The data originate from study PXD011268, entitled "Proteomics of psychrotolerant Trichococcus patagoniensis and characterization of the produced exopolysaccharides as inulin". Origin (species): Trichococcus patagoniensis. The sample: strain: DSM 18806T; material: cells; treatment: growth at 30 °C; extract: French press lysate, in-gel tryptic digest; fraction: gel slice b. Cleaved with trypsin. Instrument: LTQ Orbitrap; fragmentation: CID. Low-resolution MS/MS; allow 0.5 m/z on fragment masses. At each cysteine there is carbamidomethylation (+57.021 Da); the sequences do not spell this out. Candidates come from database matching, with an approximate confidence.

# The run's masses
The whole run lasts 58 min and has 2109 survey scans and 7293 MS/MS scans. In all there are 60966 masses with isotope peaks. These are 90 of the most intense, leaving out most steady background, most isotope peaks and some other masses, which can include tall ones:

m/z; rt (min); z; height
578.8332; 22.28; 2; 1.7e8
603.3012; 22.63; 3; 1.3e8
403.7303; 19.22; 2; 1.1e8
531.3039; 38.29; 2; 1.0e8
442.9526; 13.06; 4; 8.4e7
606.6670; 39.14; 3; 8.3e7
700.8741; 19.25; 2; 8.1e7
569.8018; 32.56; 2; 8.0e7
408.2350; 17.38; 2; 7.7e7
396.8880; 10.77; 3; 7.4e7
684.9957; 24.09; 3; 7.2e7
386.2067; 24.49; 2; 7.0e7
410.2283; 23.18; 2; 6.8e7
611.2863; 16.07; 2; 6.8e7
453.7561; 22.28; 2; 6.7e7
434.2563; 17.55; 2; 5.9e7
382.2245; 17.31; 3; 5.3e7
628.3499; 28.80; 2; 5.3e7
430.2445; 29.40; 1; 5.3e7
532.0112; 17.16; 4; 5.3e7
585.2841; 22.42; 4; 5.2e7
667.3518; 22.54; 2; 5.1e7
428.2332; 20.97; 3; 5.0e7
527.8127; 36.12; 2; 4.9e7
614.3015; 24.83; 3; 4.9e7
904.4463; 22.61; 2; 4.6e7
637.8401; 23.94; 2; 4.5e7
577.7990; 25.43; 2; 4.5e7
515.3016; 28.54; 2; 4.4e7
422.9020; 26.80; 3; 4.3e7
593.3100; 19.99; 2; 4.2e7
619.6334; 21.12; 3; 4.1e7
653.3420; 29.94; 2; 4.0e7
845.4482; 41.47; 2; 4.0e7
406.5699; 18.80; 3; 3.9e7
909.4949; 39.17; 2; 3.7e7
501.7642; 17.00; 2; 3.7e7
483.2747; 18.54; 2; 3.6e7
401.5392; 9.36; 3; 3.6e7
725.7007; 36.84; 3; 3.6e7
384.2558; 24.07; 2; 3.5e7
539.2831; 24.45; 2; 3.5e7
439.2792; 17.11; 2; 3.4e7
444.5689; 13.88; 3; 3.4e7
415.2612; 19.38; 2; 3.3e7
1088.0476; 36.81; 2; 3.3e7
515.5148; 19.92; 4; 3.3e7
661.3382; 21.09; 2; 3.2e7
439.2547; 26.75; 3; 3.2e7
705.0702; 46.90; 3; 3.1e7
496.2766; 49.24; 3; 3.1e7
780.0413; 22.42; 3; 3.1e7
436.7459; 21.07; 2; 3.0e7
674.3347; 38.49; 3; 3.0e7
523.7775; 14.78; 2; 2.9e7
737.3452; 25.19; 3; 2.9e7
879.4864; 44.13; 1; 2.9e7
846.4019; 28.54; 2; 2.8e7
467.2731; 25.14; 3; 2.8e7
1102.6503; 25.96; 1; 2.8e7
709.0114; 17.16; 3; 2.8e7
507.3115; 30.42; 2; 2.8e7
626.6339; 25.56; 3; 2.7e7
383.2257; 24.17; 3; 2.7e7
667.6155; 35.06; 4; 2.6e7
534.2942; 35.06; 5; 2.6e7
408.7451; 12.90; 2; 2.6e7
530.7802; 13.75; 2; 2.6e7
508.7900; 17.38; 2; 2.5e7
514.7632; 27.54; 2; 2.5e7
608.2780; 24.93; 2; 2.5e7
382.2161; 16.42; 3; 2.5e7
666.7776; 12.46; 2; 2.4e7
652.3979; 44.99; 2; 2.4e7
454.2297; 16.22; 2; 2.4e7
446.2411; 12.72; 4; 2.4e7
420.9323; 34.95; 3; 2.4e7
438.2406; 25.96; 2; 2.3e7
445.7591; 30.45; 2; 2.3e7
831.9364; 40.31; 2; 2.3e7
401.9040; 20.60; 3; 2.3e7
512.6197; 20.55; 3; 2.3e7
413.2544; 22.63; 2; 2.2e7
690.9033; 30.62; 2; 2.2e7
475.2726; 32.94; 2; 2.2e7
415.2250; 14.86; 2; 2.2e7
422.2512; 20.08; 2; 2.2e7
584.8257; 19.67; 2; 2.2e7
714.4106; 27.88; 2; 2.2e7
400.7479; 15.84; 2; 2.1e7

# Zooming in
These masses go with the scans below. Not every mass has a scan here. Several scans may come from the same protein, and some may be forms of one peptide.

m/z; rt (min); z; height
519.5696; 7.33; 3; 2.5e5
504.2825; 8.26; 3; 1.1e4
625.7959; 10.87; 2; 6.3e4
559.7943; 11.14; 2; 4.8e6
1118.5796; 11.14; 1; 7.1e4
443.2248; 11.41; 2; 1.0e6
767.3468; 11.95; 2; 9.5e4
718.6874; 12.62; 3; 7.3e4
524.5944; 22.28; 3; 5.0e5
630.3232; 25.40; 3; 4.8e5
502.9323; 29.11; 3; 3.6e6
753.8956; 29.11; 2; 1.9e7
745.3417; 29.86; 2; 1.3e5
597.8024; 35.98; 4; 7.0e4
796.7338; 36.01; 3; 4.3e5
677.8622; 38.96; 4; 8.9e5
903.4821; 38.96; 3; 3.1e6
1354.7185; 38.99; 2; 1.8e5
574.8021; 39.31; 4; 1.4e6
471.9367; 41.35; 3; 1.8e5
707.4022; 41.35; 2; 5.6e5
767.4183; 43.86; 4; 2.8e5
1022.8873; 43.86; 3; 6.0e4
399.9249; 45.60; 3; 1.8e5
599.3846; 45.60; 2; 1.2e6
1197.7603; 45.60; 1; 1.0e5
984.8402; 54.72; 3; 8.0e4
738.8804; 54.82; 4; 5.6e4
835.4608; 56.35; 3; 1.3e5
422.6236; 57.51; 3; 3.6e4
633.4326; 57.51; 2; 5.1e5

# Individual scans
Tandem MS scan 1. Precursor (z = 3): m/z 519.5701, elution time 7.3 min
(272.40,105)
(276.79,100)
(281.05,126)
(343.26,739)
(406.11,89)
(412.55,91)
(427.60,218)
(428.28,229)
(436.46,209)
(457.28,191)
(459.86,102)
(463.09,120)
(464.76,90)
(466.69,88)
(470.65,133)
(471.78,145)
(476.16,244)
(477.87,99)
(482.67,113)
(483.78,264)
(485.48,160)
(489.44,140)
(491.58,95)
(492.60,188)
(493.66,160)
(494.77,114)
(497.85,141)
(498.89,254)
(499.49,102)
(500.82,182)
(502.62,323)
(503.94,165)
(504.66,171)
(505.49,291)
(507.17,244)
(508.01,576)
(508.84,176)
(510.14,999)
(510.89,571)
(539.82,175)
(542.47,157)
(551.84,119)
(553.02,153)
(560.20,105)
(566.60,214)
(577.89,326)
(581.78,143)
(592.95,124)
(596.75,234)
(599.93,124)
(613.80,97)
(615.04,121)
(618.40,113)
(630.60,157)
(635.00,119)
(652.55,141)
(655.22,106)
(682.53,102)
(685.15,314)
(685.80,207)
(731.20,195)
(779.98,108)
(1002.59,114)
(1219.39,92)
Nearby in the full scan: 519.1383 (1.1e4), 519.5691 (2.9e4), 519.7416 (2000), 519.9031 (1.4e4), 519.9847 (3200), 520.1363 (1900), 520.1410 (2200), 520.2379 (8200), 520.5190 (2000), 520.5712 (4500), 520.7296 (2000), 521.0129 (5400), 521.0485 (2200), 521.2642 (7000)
Ions assigned:
685.15: y6
343.26: y6^2+
471.78: y8^2+ +QE
615.04: b5
485.48: b8^2+ +QEP
577.89: b10^2+ +QG
Hits:
1. [Acetyl]-SQNDQQEPQGQQK (80%)
2. other (20%)
From: Endolytic murein transglycosylase (mltG, A0A2T5IR95), if the peptide is right

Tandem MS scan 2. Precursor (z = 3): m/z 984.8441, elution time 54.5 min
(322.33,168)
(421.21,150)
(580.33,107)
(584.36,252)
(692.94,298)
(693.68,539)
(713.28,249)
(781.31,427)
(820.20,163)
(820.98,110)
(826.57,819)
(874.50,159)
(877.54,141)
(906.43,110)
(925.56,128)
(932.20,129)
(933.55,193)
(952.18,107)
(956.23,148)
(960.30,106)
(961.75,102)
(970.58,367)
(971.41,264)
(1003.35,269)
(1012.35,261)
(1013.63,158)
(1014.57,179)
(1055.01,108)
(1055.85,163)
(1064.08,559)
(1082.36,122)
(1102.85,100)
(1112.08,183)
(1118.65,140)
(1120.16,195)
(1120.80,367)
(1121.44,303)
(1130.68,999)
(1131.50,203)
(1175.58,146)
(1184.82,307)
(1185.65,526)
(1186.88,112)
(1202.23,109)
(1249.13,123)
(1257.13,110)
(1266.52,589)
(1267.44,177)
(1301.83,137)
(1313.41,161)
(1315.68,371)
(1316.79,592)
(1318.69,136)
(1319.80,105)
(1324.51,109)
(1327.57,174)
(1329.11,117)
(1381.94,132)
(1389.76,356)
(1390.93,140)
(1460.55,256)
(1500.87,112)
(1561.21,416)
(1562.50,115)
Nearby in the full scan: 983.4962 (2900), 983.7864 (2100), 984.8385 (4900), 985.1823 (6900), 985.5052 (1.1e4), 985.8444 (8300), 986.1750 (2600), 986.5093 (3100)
Ions assigned:
322.33: y2 +FR
421.21: y3 +V
584.36: y4 +Y
713.28: y5 +E
826.57: y6 +L
925.56: y7 +V
1012.35: y8 +S
1313.41: y11 +DGE
1460.55: y12 +M[Oxidation]
781.31: y13^2+ +T
874.50: y15^2+ +SV
932.20: y16^2+ +D
960.30: y17^2+ +G
1082.36: y20^2+ +AAT
1130.68: y21^2+ +P
1327.57: y25^2+
580.33: b6
693.68: b7 +L
906.43: b19^2+
1014.57: b21^2+ +ES
1064.08: b22^2+ +V
1120.80: b23^2+ +L
1184.82: b24^2+ +E
1266.52: b25^2+ +Y
1389.76: b27^2+ +VF
1055.01: b22-H2O^2+
Hits:
1. AKVPAILPAATGDSVTM[Oxidation]DGESVLEYVFR (99%)
From: Amino acid/amide ABC transporter substrate-binding protein (HAAT family) (C8U37_106109, A0A2T5IMD8)

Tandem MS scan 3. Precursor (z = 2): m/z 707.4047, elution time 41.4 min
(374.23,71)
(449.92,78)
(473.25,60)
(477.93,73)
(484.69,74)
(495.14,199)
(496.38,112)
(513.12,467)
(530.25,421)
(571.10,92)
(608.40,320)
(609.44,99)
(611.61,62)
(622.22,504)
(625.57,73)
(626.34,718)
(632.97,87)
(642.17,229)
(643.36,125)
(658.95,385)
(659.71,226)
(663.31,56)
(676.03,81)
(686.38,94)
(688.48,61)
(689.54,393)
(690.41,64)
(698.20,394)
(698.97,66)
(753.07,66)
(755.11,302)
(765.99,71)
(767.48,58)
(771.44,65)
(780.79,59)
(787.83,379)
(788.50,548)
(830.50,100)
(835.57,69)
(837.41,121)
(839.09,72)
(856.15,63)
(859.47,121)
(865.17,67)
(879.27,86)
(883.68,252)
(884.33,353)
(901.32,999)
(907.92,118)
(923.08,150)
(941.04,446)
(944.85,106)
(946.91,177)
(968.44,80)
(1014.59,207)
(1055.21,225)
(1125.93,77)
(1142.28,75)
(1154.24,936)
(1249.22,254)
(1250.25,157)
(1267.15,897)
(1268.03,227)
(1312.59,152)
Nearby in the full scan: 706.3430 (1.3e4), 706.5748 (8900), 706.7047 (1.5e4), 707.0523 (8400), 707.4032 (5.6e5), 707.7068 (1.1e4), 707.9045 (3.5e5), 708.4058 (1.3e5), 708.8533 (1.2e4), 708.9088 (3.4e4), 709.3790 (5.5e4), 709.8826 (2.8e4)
Ions assigned:
473.25: y4
530.25: y5 +G
658.95: y6 +E
788.50: y7 +E
901.32: y8 +L
1014.59: y9 +L
622.22: y11^2+ +TQ
513.12: b5
626.34: b6 +L
755.11: b7 +E
884.33: b8 +E
1055.21: b10 +GN
1154.24: b11 +V
642.17: y6-NH3
495.14: b5-H2O
698.20: prec-H2O^2+
643.36: y6-NH3 M+1
Hits:
1. GITQLLEEGNVIK (99%)
From: Endolytic murein transglycosylase (mltG, A0A2T5IR95)

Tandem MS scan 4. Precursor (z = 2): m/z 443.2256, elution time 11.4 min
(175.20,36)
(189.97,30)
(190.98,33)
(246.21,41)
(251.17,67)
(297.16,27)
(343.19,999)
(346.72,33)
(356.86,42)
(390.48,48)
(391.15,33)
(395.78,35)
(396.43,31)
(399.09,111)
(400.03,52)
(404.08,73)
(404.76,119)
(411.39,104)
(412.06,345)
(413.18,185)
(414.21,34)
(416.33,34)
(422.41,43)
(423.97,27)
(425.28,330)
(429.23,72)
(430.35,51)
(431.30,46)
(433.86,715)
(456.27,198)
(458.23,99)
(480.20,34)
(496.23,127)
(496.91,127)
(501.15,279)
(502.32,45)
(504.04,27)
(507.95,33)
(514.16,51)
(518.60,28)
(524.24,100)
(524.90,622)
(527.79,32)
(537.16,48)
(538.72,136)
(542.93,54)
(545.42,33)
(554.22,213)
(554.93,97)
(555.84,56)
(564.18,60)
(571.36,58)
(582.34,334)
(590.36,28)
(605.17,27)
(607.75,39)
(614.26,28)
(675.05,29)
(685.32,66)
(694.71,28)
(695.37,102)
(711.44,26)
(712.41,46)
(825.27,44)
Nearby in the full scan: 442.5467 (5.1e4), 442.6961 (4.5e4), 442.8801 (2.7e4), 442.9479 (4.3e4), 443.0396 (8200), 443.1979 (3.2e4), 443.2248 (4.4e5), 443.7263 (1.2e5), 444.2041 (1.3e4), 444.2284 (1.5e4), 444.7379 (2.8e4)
Ions assigned:
175.20: y1 +R
246.21: y2 +A
343.19: y3 +P
456.27: y4 +L
571.36: y5 +D
685.32: y6 +N
711.44: b7
554.22: y5-NH3
297.16: b3-H2O
412.06: b4-H2O
433.86: prec-H2O^2+
Hits:
1. EANDLPAR (99%)
From: Cell division protein ZapA (C8U37_109130, A0A2T5IKL0)

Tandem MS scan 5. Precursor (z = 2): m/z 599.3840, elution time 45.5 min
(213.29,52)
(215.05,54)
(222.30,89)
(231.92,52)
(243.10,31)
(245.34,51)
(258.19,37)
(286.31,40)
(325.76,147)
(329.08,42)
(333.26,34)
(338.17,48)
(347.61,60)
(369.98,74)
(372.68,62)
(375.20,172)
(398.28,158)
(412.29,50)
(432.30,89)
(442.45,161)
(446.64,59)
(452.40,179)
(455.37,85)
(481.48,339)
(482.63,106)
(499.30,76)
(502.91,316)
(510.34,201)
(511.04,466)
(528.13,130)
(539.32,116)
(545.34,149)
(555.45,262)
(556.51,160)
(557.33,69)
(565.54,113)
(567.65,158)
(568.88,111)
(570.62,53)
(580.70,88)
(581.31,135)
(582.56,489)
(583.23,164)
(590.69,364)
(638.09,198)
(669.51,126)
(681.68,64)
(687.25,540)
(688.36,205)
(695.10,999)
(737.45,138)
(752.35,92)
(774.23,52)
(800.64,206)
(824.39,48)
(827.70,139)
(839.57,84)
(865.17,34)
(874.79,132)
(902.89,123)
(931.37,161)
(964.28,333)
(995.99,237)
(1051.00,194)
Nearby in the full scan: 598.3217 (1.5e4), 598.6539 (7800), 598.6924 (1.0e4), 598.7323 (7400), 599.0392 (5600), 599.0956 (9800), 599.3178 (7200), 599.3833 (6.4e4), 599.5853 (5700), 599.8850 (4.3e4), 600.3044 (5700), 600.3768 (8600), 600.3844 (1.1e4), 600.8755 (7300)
Ions assigned:
502.91: y5
687.25: y7 +IA
528.13: y11^2+
511.04: b6
695.10: b8 +IA
752.35: b9 +G
865.17: b10 +L
964.28: b11 +V
369.98: a5
688.36: y7 M+1
Hits:
1. AAAALIIAGLVSK (99%)
From: UDP-N-acetylglucosamine 1-carboxyvinyltransferase (murA, A0A2T5IN66)

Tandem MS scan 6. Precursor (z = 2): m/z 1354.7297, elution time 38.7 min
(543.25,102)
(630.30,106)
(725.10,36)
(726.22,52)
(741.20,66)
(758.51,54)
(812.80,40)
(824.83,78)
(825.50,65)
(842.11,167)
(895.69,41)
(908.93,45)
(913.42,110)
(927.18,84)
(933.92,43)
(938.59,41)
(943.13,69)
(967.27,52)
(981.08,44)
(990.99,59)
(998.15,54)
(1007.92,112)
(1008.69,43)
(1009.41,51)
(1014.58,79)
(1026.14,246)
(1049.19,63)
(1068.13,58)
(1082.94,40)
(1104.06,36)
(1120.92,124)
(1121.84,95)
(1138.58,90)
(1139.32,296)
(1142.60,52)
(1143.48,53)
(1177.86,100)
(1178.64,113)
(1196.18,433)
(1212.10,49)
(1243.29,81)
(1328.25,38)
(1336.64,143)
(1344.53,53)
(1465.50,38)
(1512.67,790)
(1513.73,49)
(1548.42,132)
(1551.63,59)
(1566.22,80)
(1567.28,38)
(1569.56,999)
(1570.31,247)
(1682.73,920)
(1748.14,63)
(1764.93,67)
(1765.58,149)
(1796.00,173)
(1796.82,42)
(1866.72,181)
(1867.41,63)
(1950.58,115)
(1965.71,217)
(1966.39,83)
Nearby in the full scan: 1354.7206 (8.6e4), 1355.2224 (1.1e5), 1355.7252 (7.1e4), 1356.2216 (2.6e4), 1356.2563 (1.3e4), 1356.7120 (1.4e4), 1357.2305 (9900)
Ions assigned:
543.25: y5
630.30: y6 +S
943.13: y9 +NAQ
1243.29: y13
1344.53: y14 +T
1512.67: y16 +PA
1569.56: y17 +G
1682.73: y18 +L
1866.72: y20 +AI
933.92: y20^2+
1965.71: y21 +V
1212.10: y25^2+
842.11: b8
913.42: b9 +A
1026.14: b10 +I
1139.32: b11 +L
1196.18: b12 +G
1465.50: b15 +PAT
1765.58: b19
1950.58: b21 +NA
741.20: y7-NH3
1068.13: y11-NH3
1551.63: y17-H2O
1138.58: y24-H2O^2+
725.10: b7-H2O
726.22: b7-NH3
1009.41: b10-NH3
1548.42: b16-H2O
998.15: a10
1513.73: y16 M+1
Hits:
1. LATEDNVVAILGPATTGAANAQSPAVTR (99%)
From: Amino acid/amide ABC transporter substrate-binding protein (HAAT family) (C8U37_106109, A0A2T5IMD8)

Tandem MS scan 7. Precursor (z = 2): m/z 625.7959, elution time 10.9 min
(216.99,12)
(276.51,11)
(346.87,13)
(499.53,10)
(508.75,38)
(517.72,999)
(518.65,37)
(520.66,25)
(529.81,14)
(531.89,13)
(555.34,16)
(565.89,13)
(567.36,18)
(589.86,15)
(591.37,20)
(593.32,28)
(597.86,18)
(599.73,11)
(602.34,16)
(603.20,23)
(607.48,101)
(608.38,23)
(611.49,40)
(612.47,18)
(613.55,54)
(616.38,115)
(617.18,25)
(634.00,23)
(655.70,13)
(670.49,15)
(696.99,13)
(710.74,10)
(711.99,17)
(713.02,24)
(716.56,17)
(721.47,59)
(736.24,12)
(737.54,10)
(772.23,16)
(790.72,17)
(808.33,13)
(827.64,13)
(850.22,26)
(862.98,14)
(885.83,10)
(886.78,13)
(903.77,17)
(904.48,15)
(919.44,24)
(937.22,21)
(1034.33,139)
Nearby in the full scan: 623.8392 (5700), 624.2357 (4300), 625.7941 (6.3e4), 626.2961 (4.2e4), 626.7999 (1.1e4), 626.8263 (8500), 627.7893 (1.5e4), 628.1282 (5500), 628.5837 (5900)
Ions assigned:
634.00: y6
850.22: y8 +ES
937.22: y9 +S
1034.33: y10 +P
517.72: y10^2+
919.44: y9-H2O
508.75: y10-H2O^2+
616.38: prec-H2O^2+
Hits:
1. SEPSESTSVATR (99%)
From: Amino acid/amide ABC transporter substrate-binding protein (HAAT family) (C8U37_106109, A0A2T5IMD8)

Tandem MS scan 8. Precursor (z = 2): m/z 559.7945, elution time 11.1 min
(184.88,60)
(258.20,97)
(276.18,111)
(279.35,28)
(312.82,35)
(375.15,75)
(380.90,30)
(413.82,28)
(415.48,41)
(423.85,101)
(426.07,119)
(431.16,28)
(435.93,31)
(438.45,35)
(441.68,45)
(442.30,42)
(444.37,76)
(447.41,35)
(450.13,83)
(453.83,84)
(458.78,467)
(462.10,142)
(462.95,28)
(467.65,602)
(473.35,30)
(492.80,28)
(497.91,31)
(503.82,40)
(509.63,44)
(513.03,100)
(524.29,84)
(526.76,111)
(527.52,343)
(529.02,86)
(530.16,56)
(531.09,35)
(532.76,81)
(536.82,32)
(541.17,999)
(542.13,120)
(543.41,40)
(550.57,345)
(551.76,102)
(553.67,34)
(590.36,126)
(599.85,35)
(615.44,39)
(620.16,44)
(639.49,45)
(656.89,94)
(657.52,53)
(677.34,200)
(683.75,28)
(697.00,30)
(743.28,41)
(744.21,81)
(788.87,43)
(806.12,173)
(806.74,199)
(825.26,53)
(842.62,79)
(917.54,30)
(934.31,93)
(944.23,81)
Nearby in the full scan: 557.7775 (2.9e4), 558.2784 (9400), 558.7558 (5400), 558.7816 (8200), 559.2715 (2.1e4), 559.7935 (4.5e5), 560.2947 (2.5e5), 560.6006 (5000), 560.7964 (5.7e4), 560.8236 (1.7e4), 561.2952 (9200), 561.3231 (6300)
Ions assigned:
276.18: y2 +TR
375.15: y3 +V
462.10: y4 +S
590.36: y5 +Q
677.34: y6 +S
806.12: y7 +E
934.31: y8 +Q
467.65: y8^2+
524.29: y9^2+ +L
184.88: b2 +AL
529.02: b5 +QES
744.21: b7 +QS
944.23: b9 +VT
458.78: y8-H2O^2+
825.26: b8-H2O
550.57: prec-H2O^2+
462.95: y4 M+1
Hits:
1. ALQESQSVTR (99%)
From: Cell division protein ZapA (C8U37_109130, A0A2T5IKL0)

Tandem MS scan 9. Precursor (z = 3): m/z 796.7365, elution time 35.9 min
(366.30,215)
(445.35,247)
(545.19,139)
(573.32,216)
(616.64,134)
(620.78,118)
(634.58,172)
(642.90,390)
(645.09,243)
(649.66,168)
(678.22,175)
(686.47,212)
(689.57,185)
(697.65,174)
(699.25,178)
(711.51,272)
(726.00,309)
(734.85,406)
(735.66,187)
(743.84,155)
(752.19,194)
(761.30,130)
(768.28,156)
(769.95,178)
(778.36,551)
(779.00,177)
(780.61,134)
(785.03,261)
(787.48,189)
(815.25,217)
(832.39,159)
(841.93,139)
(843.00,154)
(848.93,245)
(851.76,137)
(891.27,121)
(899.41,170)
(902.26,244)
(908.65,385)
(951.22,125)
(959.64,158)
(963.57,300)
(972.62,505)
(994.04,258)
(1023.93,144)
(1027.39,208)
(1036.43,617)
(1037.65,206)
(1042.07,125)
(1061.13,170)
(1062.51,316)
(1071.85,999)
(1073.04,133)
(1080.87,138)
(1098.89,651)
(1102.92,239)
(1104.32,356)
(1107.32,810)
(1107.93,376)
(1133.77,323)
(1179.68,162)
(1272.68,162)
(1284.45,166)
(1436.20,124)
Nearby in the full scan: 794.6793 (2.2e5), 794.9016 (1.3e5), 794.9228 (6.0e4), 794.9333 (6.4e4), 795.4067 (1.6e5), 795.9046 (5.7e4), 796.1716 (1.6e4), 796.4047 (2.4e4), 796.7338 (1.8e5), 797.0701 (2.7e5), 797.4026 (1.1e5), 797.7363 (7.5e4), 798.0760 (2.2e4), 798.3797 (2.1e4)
Ions assigned:
445.35: y4
573.32: y5 +Q
815.25: y7 +EL
1284.45: y12
642.90: y12^2+
1104.32: b10
787.48: b15^2+
851.76: b16^2+ +E
908.65: b17^2+ +L
972.62: b18^2+ +Q
1036.43: b19^2+ +Q
1071.85: b20^2+ +A
1107.32: b21^2+ +A
678.22: b13-H2O^2+
778.36: b15-H2O^2+
843.00: b16-H2O^2+
899.41: b17-H2O^2+
963.57: b18-H2O^2+
1027.39: b19-H2O^2+
734.85: b14-H2O^2+ or y14-H2O^2+
743.84: b14^2+ or y14^2+
902.26: y8 or b8
Hits:
1. DKESQTVNAMPATISELQQAAR (99%)
From: Cell division protein ZapA (C8U37_109130, A0A2T5IKL0)

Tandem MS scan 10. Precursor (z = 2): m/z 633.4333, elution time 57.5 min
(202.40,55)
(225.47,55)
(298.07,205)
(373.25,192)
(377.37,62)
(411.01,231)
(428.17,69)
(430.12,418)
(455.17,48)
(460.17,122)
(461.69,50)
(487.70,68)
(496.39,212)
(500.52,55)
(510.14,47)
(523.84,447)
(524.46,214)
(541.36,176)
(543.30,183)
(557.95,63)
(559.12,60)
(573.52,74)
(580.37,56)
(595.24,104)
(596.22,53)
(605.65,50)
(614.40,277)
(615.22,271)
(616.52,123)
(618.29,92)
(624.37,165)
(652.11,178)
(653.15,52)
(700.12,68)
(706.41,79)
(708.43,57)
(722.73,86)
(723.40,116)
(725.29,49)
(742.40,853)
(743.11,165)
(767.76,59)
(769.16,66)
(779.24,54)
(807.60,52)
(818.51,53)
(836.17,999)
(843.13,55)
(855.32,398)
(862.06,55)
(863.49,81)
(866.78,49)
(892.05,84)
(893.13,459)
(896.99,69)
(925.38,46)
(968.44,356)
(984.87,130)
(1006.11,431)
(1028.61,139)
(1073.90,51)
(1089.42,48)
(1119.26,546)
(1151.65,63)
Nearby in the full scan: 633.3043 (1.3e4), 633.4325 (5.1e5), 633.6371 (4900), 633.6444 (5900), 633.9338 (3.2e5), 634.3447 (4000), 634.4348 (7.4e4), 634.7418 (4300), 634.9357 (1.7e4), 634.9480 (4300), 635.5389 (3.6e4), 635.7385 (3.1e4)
Ions assigned:
373.25: y3 +LIK
430.12: y4 +G
543.30: y5 +I
614.40: y6 +A
742.40: y7 +Q
855.32: y8 +L
428.17: y8^2+
968.44: y9 +L
541.36: y10^2+ +L
298.07: b3 +ALL
411.01: b4 +L
652.11: b6 +LQ
723.40: b7 +A
836.17: b8 +I
893.13: b9 +G
725.29: y7-NH3
706.41: b7-NH3
818.51: b8-H2O
496.39: a5
624.37: prec-H2O^2+
653.15: b6 M+1
Hits:
1. ALLLLQAIGLIK (99%)
From: Lipoprotein (C8U37_11719, A0A2T5IF23)

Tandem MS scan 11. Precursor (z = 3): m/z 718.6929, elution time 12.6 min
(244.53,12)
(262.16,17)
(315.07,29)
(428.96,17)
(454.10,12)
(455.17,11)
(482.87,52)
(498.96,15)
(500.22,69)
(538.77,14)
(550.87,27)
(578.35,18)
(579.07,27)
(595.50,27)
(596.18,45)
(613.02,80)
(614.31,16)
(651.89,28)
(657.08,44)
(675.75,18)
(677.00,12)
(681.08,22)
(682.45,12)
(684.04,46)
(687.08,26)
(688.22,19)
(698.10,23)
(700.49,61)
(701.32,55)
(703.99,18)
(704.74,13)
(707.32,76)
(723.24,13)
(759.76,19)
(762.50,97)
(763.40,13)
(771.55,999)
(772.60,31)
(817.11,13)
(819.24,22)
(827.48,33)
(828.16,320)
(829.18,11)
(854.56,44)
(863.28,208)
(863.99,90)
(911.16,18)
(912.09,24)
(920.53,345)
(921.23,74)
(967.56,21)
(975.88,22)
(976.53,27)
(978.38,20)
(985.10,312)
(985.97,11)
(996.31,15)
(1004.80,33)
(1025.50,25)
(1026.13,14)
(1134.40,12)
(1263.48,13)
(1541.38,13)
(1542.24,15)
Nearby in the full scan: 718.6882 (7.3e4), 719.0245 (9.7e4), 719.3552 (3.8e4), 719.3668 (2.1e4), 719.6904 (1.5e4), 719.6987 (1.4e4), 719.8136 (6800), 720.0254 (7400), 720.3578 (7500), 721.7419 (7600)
Ions assigned:
771.55: y13^2+
828.16: y14^2+ +I
863.28: y15^2+ +A
920.53: y16^2+ +N
985.10: y17^2+ +E
315.07: b3 +NAE
500.22: b5 +NA
1004.80: b18^2+
762.50: y13-H2O^2+
596.18: b6-NH3
Hits:
1. NAENAIPPYTKNQEHDGKK (99%)
From: Cell division protein ZapA (C8U37_109130, A0A2T5IKL0)

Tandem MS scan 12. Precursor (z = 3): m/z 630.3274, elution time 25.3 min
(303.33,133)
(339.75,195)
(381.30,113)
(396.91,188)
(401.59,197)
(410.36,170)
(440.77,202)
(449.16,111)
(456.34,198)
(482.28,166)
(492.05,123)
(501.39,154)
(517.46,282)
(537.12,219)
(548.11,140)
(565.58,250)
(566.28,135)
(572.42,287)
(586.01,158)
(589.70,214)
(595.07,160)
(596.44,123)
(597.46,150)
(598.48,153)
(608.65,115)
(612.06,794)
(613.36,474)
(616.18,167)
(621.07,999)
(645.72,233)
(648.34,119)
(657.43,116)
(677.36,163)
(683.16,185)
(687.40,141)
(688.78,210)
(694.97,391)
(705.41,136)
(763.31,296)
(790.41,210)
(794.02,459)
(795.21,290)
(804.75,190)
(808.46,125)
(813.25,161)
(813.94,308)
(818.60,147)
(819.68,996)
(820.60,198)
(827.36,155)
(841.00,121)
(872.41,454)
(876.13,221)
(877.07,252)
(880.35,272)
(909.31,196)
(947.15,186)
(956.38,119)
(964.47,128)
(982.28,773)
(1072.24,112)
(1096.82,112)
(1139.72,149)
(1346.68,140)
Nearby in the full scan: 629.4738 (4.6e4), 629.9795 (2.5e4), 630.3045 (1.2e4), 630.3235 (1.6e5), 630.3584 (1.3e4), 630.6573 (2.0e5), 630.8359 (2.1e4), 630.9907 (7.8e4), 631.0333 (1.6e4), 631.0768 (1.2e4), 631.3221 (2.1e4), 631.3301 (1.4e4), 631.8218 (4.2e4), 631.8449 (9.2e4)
Ions assigned:
982.28: y8
492.05: y8^2+
548.11: y9^2+ +L
597.46: y10^2+ +V
819.68: y14^2+
876.13: y15^2+ +L
694.97: b6
794.02: b7 +V
586.01: b10^2+ +LYT
705.41: b12^2+ +HT
872.41: b15^2+ +SFV
813.25: b14-H2O^2+
645.72: b11-H2O^2+ or y11-H2O^2+
795.21: b7 M+1
Hits:
1. HLENSNVLYTHTSFVK (99%)
From: Diacylglycerol kinase (C8U37_10692, A0A2T5IMB1)

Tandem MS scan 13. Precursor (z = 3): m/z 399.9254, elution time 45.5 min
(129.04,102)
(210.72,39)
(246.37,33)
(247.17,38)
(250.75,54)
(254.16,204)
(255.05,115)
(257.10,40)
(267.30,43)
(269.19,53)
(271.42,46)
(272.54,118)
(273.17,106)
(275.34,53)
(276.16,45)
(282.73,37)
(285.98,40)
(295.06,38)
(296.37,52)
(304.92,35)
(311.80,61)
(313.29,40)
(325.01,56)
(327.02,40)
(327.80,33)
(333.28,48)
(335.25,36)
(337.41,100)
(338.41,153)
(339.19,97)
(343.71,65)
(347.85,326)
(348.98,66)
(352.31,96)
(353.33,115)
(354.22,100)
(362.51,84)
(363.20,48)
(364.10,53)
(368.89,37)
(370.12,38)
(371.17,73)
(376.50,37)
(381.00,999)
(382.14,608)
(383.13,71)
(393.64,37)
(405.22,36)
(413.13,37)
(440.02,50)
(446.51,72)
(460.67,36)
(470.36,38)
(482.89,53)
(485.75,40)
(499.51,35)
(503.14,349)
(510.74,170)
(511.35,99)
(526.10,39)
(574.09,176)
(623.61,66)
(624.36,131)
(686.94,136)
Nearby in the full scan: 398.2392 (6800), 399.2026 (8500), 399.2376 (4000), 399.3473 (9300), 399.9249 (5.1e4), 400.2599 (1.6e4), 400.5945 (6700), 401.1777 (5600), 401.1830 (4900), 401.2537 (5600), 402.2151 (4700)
Ions assigned:
333.28: y3 +VSK
503.14: y5 +GL
574.09: y6 +A
511.35: b6
624.36: b7 +I
347.85: b8^2+ +A
129.04: y1-H2O
Hits:
1. AAAALIIAGLVSK (90%)
From: UDP-N-acetylglucosamine 1-carboxyvinyltransferase (murA, A0A2T5IN66)

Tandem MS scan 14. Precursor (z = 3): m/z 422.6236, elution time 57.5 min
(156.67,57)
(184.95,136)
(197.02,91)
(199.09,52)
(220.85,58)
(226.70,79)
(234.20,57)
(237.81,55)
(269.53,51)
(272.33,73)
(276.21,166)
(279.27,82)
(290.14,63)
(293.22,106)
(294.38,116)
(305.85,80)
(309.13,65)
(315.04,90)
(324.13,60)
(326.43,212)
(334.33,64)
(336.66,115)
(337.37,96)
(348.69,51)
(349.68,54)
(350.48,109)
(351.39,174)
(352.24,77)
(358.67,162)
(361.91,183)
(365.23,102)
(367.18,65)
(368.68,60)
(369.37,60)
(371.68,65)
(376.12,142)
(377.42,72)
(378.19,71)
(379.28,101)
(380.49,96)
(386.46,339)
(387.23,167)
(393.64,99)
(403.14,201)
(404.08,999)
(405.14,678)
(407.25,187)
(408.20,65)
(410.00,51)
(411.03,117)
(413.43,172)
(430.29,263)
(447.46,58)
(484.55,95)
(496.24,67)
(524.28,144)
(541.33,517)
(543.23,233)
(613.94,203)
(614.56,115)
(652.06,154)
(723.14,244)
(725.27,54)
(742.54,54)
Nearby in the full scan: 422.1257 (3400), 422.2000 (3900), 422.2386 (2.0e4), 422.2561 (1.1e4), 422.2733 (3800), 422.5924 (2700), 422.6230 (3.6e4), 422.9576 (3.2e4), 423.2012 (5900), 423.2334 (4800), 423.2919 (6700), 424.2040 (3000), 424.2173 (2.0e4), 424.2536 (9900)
Same neutral mass as scan 10, at another charge and at about the same time. Shared peaks include that scan's b4, b7, y4, y5 and y10^2+.
Ions assigned:
430.29: y4
543.23: y5 +I
371.68: y7^2+ +QA
484.55: y9^2+ +LL
541.33: y10^2+ +L
184.95: b2 +AL
411.03: b4 +LL
524.28: b5 +L
326.43: b6^2+ +Q
723.14: b7 +A
Hits:
1. ALLLLQAIGLIK (99%)
From: Lipoprotein (C8U37_11719, A0A2T5IF23)

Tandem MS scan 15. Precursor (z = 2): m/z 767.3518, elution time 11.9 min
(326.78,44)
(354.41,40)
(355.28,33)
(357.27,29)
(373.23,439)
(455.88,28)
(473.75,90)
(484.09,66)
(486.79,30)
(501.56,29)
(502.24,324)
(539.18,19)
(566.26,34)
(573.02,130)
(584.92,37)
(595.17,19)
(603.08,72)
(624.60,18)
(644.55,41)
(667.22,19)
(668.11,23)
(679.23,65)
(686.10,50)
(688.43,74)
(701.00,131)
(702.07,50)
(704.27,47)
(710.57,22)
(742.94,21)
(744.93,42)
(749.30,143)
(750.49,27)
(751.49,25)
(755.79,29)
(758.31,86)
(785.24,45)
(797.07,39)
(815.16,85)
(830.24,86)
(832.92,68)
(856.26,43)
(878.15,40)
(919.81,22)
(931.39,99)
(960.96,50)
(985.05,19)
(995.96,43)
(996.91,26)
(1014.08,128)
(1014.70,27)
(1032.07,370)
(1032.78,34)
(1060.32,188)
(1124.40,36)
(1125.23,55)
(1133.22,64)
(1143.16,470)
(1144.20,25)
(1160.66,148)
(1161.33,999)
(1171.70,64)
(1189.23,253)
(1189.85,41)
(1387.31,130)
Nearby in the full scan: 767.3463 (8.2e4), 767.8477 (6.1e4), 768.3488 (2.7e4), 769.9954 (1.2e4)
Ions assigned:
373.23: y3 +PEK
502.24: y4 +E
573.02: y5 +A
701.00: y6 +Q
830.24: y7 +E
931.39: y8 +T
1060.32: y9 +E
1189.23: y10 +E
644.55: y11^2+ +V
473.75: b5
603.08: b6 +E
704.27: b7 +T
1032.07: b10 +EQA
1161.33: b11 +E
1387.31: b13 +PE
484.09: y4-H2O
455.88: b5-H2O
584.92: b6-H2O
686.10: b7-H2O
815.16: b8-H2O
1014.08: b10-H2O
1143.16: b11-H2O
758.31: prec-H2O^2+
702.07: y6 M+1
Hits:
1. SASVEETEQAEPEK (99%)
From: Cell division protein ZapA (C8U37_109130, A0A2T5IKL0)

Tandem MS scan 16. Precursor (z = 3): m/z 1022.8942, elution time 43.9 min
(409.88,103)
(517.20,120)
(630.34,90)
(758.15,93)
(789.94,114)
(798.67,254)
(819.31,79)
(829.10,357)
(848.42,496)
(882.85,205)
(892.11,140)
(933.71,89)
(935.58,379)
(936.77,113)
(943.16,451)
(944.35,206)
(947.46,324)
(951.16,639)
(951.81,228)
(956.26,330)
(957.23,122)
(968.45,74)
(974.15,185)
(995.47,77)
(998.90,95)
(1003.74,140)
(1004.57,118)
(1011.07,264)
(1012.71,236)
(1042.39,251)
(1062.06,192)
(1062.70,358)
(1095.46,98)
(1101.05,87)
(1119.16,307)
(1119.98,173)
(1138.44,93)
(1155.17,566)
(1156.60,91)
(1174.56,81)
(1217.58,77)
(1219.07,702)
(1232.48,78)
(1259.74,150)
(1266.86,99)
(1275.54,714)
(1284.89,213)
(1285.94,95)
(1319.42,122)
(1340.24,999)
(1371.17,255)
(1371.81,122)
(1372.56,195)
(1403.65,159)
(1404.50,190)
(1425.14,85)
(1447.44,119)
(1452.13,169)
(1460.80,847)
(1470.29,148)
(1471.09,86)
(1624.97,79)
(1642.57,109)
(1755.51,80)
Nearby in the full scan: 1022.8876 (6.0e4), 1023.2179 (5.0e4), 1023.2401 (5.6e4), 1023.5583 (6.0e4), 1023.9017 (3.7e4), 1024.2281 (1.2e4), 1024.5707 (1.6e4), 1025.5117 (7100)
Ions assigned:
517.20: y4
630.34: y5 +L
758.15: y6 +Q
829.10: y7 +A
943.16: y8 +N
1042.39: y9 +V
1642.57: y15
1755.51: y16 +L
1095.46: y20^2+
1174.56: b11
798.67: b15^2+
848.42: b16^2+ +V
892.11: b17^2+ +S
956.26: b18^2+ +E
1012.71: b19^2+ +L
1062.70: b20^2+ +V
1119.16: b21^2+ +N
1155.17: b22^2+ +A
1219.07: b23^2+ +Q
1275.54: b24^2+ +L
1340.24: b25^2+ +E
1404.50: b26^2+ +Q
1460.80: b27^2+ +I
974.15: b27^3+
1138.44: y10-NH3
789.94: b15-H2O^2+
882.85: b17-H2O^2+
1003.74: b19-H2O^2+
947.46: y17^2+ or b18-H2O^2+
944.35: y8 M+1
Hits:
1. TYTIVGNKAPEHLTAVSELVNAQLEQIK (99%)
From: Cell division protein ZapA (C8U37_109130, A0A2T5IKL0)

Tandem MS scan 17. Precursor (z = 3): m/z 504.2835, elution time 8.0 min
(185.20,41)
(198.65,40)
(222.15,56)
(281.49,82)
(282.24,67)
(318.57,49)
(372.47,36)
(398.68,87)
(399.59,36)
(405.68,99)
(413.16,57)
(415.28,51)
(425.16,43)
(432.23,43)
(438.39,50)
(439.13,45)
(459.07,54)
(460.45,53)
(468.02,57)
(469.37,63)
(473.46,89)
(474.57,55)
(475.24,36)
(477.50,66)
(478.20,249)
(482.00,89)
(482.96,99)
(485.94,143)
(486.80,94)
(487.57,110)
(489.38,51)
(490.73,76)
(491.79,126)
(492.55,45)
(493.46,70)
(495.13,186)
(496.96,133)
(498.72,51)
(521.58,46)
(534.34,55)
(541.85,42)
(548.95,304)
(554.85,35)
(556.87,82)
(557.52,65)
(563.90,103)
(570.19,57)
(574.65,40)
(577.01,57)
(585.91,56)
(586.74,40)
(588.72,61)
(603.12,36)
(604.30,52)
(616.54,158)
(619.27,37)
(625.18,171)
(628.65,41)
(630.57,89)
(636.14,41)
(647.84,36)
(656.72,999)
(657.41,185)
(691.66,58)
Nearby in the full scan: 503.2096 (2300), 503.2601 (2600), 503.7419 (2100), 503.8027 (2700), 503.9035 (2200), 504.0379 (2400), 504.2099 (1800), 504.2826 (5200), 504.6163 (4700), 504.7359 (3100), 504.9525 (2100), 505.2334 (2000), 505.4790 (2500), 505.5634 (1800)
Ions assigned: no assignments
Hits: not identified

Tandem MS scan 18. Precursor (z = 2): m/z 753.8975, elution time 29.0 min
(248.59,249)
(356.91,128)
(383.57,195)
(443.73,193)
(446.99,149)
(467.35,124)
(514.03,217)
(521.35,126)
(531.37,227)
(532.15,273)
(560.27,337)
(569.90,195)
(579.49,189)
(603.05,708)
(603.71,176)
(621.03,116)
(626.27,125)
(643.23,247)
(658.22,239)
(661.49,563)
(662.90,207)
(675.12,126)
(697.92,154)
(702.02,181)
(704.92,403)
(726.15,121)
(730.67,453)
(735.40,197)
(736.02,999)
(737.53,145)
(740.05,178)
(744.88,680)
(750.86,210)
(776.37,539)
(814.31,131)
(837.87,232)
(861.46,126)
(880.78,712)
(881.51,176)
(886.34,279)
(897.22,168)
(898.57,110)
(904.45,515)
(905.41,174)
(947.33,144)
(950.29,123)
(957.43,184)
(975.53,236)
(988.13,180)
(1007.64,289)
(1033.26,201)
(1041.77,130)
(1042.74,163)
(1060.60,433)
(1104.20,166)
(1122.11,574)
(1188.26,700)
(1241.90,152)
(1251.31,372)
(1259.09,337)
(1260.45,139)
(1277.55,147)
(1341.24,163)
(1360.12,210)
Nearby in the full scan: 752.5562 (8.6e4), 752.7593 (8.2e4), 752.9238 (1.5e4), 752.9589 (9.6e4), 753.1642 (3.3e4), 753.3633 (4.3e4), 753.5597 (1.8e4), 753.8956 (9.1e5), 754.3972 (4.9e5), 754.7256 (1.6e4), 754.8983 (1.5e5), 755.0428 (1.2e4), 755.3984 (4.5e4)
Ions assigned:
446.99: y4
560.27: y5 +L
675.12: y6 +D
776.37: y7 +T
904.45: y8 +Q
975.53: y9 +A
1251.31: y11 +EF
626.27: y11^2+
532.15: b5
603.05: b6 +A
947.33: b9 +QTD
1060.60: b10 +L
658.22: y6-NH3
886.34: y8-H2O
957.43: y9-H2O
814.31: b8-H2O
744.88: prec-H2O^2+
905.41: y8 M+1
Hits:
1. ALAEFAQTDLQATK (99%)
From: Amino acid/amide ABC transporter substrate-binding protein (HAAT family) (C8U37_106109, A0A2T5IMD8)

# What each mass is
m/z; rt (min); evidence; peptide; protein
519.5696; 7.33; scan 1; [Acetyl]-SQNDQQEPQGQQK (uncertain); mltG, if the peptide is right
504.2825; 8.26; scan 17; no label; -
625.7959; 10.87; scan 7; SEPSESTSVATR; Amino acid/amide ABC transporter substrate-binding protein (HAAT family) (A0A2T5IMD8)
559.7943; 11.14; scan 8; ALQESQSVTR; Cell division protein ZapA (A0A2T5IKL0)
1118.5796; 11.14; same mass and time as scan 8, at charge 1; ALQESQSVTR; Cell division protein ZapA (A0A2T5IKL0)
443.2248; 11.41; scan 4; EANDLPAR; Cell division protein ZapA (A0A2T5IKL0)
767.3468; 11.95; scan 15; SASVEETEQAEPEK; Cell division protein ZapA (A0A2T5IKL0)
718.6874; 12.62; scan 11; NAENAIPPYTKNQEHDGKK; Cell division protein ZapA (A0A2T5IKL0)
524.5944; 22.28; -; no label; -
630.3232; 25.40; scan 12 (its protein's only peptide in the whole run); HLENSNVLYTHTSFVK; Diacylglycerol kinase (A0A2T5IMB1) (rests on one peptide)
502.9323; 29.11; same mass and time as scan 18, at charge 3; ALAEFAQTDLQATK; Amino acid/amide ABC transporter substrate-binding protein (HAAT family) (A0A2T5IMD8)
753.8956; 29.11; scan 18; ALAEFAQTDLQATK; Amino acid/amide ABC transporter substrate-binding protein (HAAT family) (A0A2T5IMD8)
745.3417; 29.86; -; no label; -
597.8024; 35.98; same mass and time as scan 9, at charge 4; DKESQTVNAMPATISELQQAAR; Cell division protein ZapA (A0A2T5IKL0)
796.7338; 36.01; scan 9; DKESQTVNAMPATISELQQAAR; Cell division protein ZapA (A0A2T5IKL0)
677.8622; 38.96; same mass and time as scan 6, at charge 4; LATEDNVVAILGPATTGAANAQSPAVTR; Amino acid/amide ABC transporter substrate-binding protein (HAAT family) (A0A2T5IMD8)
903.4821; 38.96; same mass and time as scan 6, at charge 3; LATEDNVVAILGPATTGAANAQSPAVTR; Amino acid/amide ABC transporter substrate-binding protein (HAAT family) (A0A2T5IMD8)
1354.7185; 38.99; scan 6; LATEDNVVAILGPATTGAANAQSPAVTR; Amino acid/amide ABC transporter substrate-binding protein (HAAT family) (A0A2T5IMD8)
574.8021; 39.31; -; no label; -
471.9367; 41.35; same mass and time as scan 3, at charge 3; GITQLLEEGNVIK; mltG
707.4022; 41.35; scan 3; GITQLLEEGNVIK; mltG
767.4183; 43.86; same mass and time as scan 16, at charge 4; TYTIVGNKAPEHLTAVSELVNAQLEQIK; Cell division protein ZapA (A0A2T5IKL0)
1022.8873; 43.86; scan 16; TYTIVGNKAPEHLTAVSELVNAQLEQIK; Cell division protein ZapA (A0A2T5IKL0)
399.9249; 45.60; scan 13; AAAALIIAGLVSK; murA
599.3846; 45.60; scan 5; AAAALIIAGLVSK; murA
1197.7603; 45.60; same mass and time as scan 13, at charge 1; AAAALIIAGLVSK; murA
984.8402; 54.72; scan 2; AKVPAILPAATGDSVTM[Oxidation]DGESVLEYVFR; Amino acid/amide ABC transporter substrate-binding protein (HAAT family) (A0A2T5IMD8)
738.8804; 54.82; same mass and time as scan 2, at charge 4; AKVPAILPAATGDSVTM[Oxidation]DGESVLEYVFR; Amino acid/amide ABC transporter substrate-binding protein (HAAT family) (A0A2T5IMD8)
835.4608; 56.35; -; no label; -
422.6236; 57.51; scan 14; ALLLLQAIGLIK; Lipoprotein (A0A2T5IF23)
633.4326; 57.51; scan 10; ALLLLQAIGLIK; Lipoprotein (A0A2T5IF23)

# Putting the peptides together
- Scans 2, 6, 7 and 18: 4 peptides of Amino acid/amide ABC transporter substrate-binding protein (HAAT family) (C8U37_106109, A0A2T5IMD8). These scans cover residues 80-147 and 158-171 of its 382 residues.
- Scans 4, 8, 9, 11, 15 and 16: 6 peptides of Cell division protein ZapA (C8U37_109130, A0A2T5IKL0). These scans cover residues 16-43, 86-109, 180-209 and 244-262 of its 262 residues.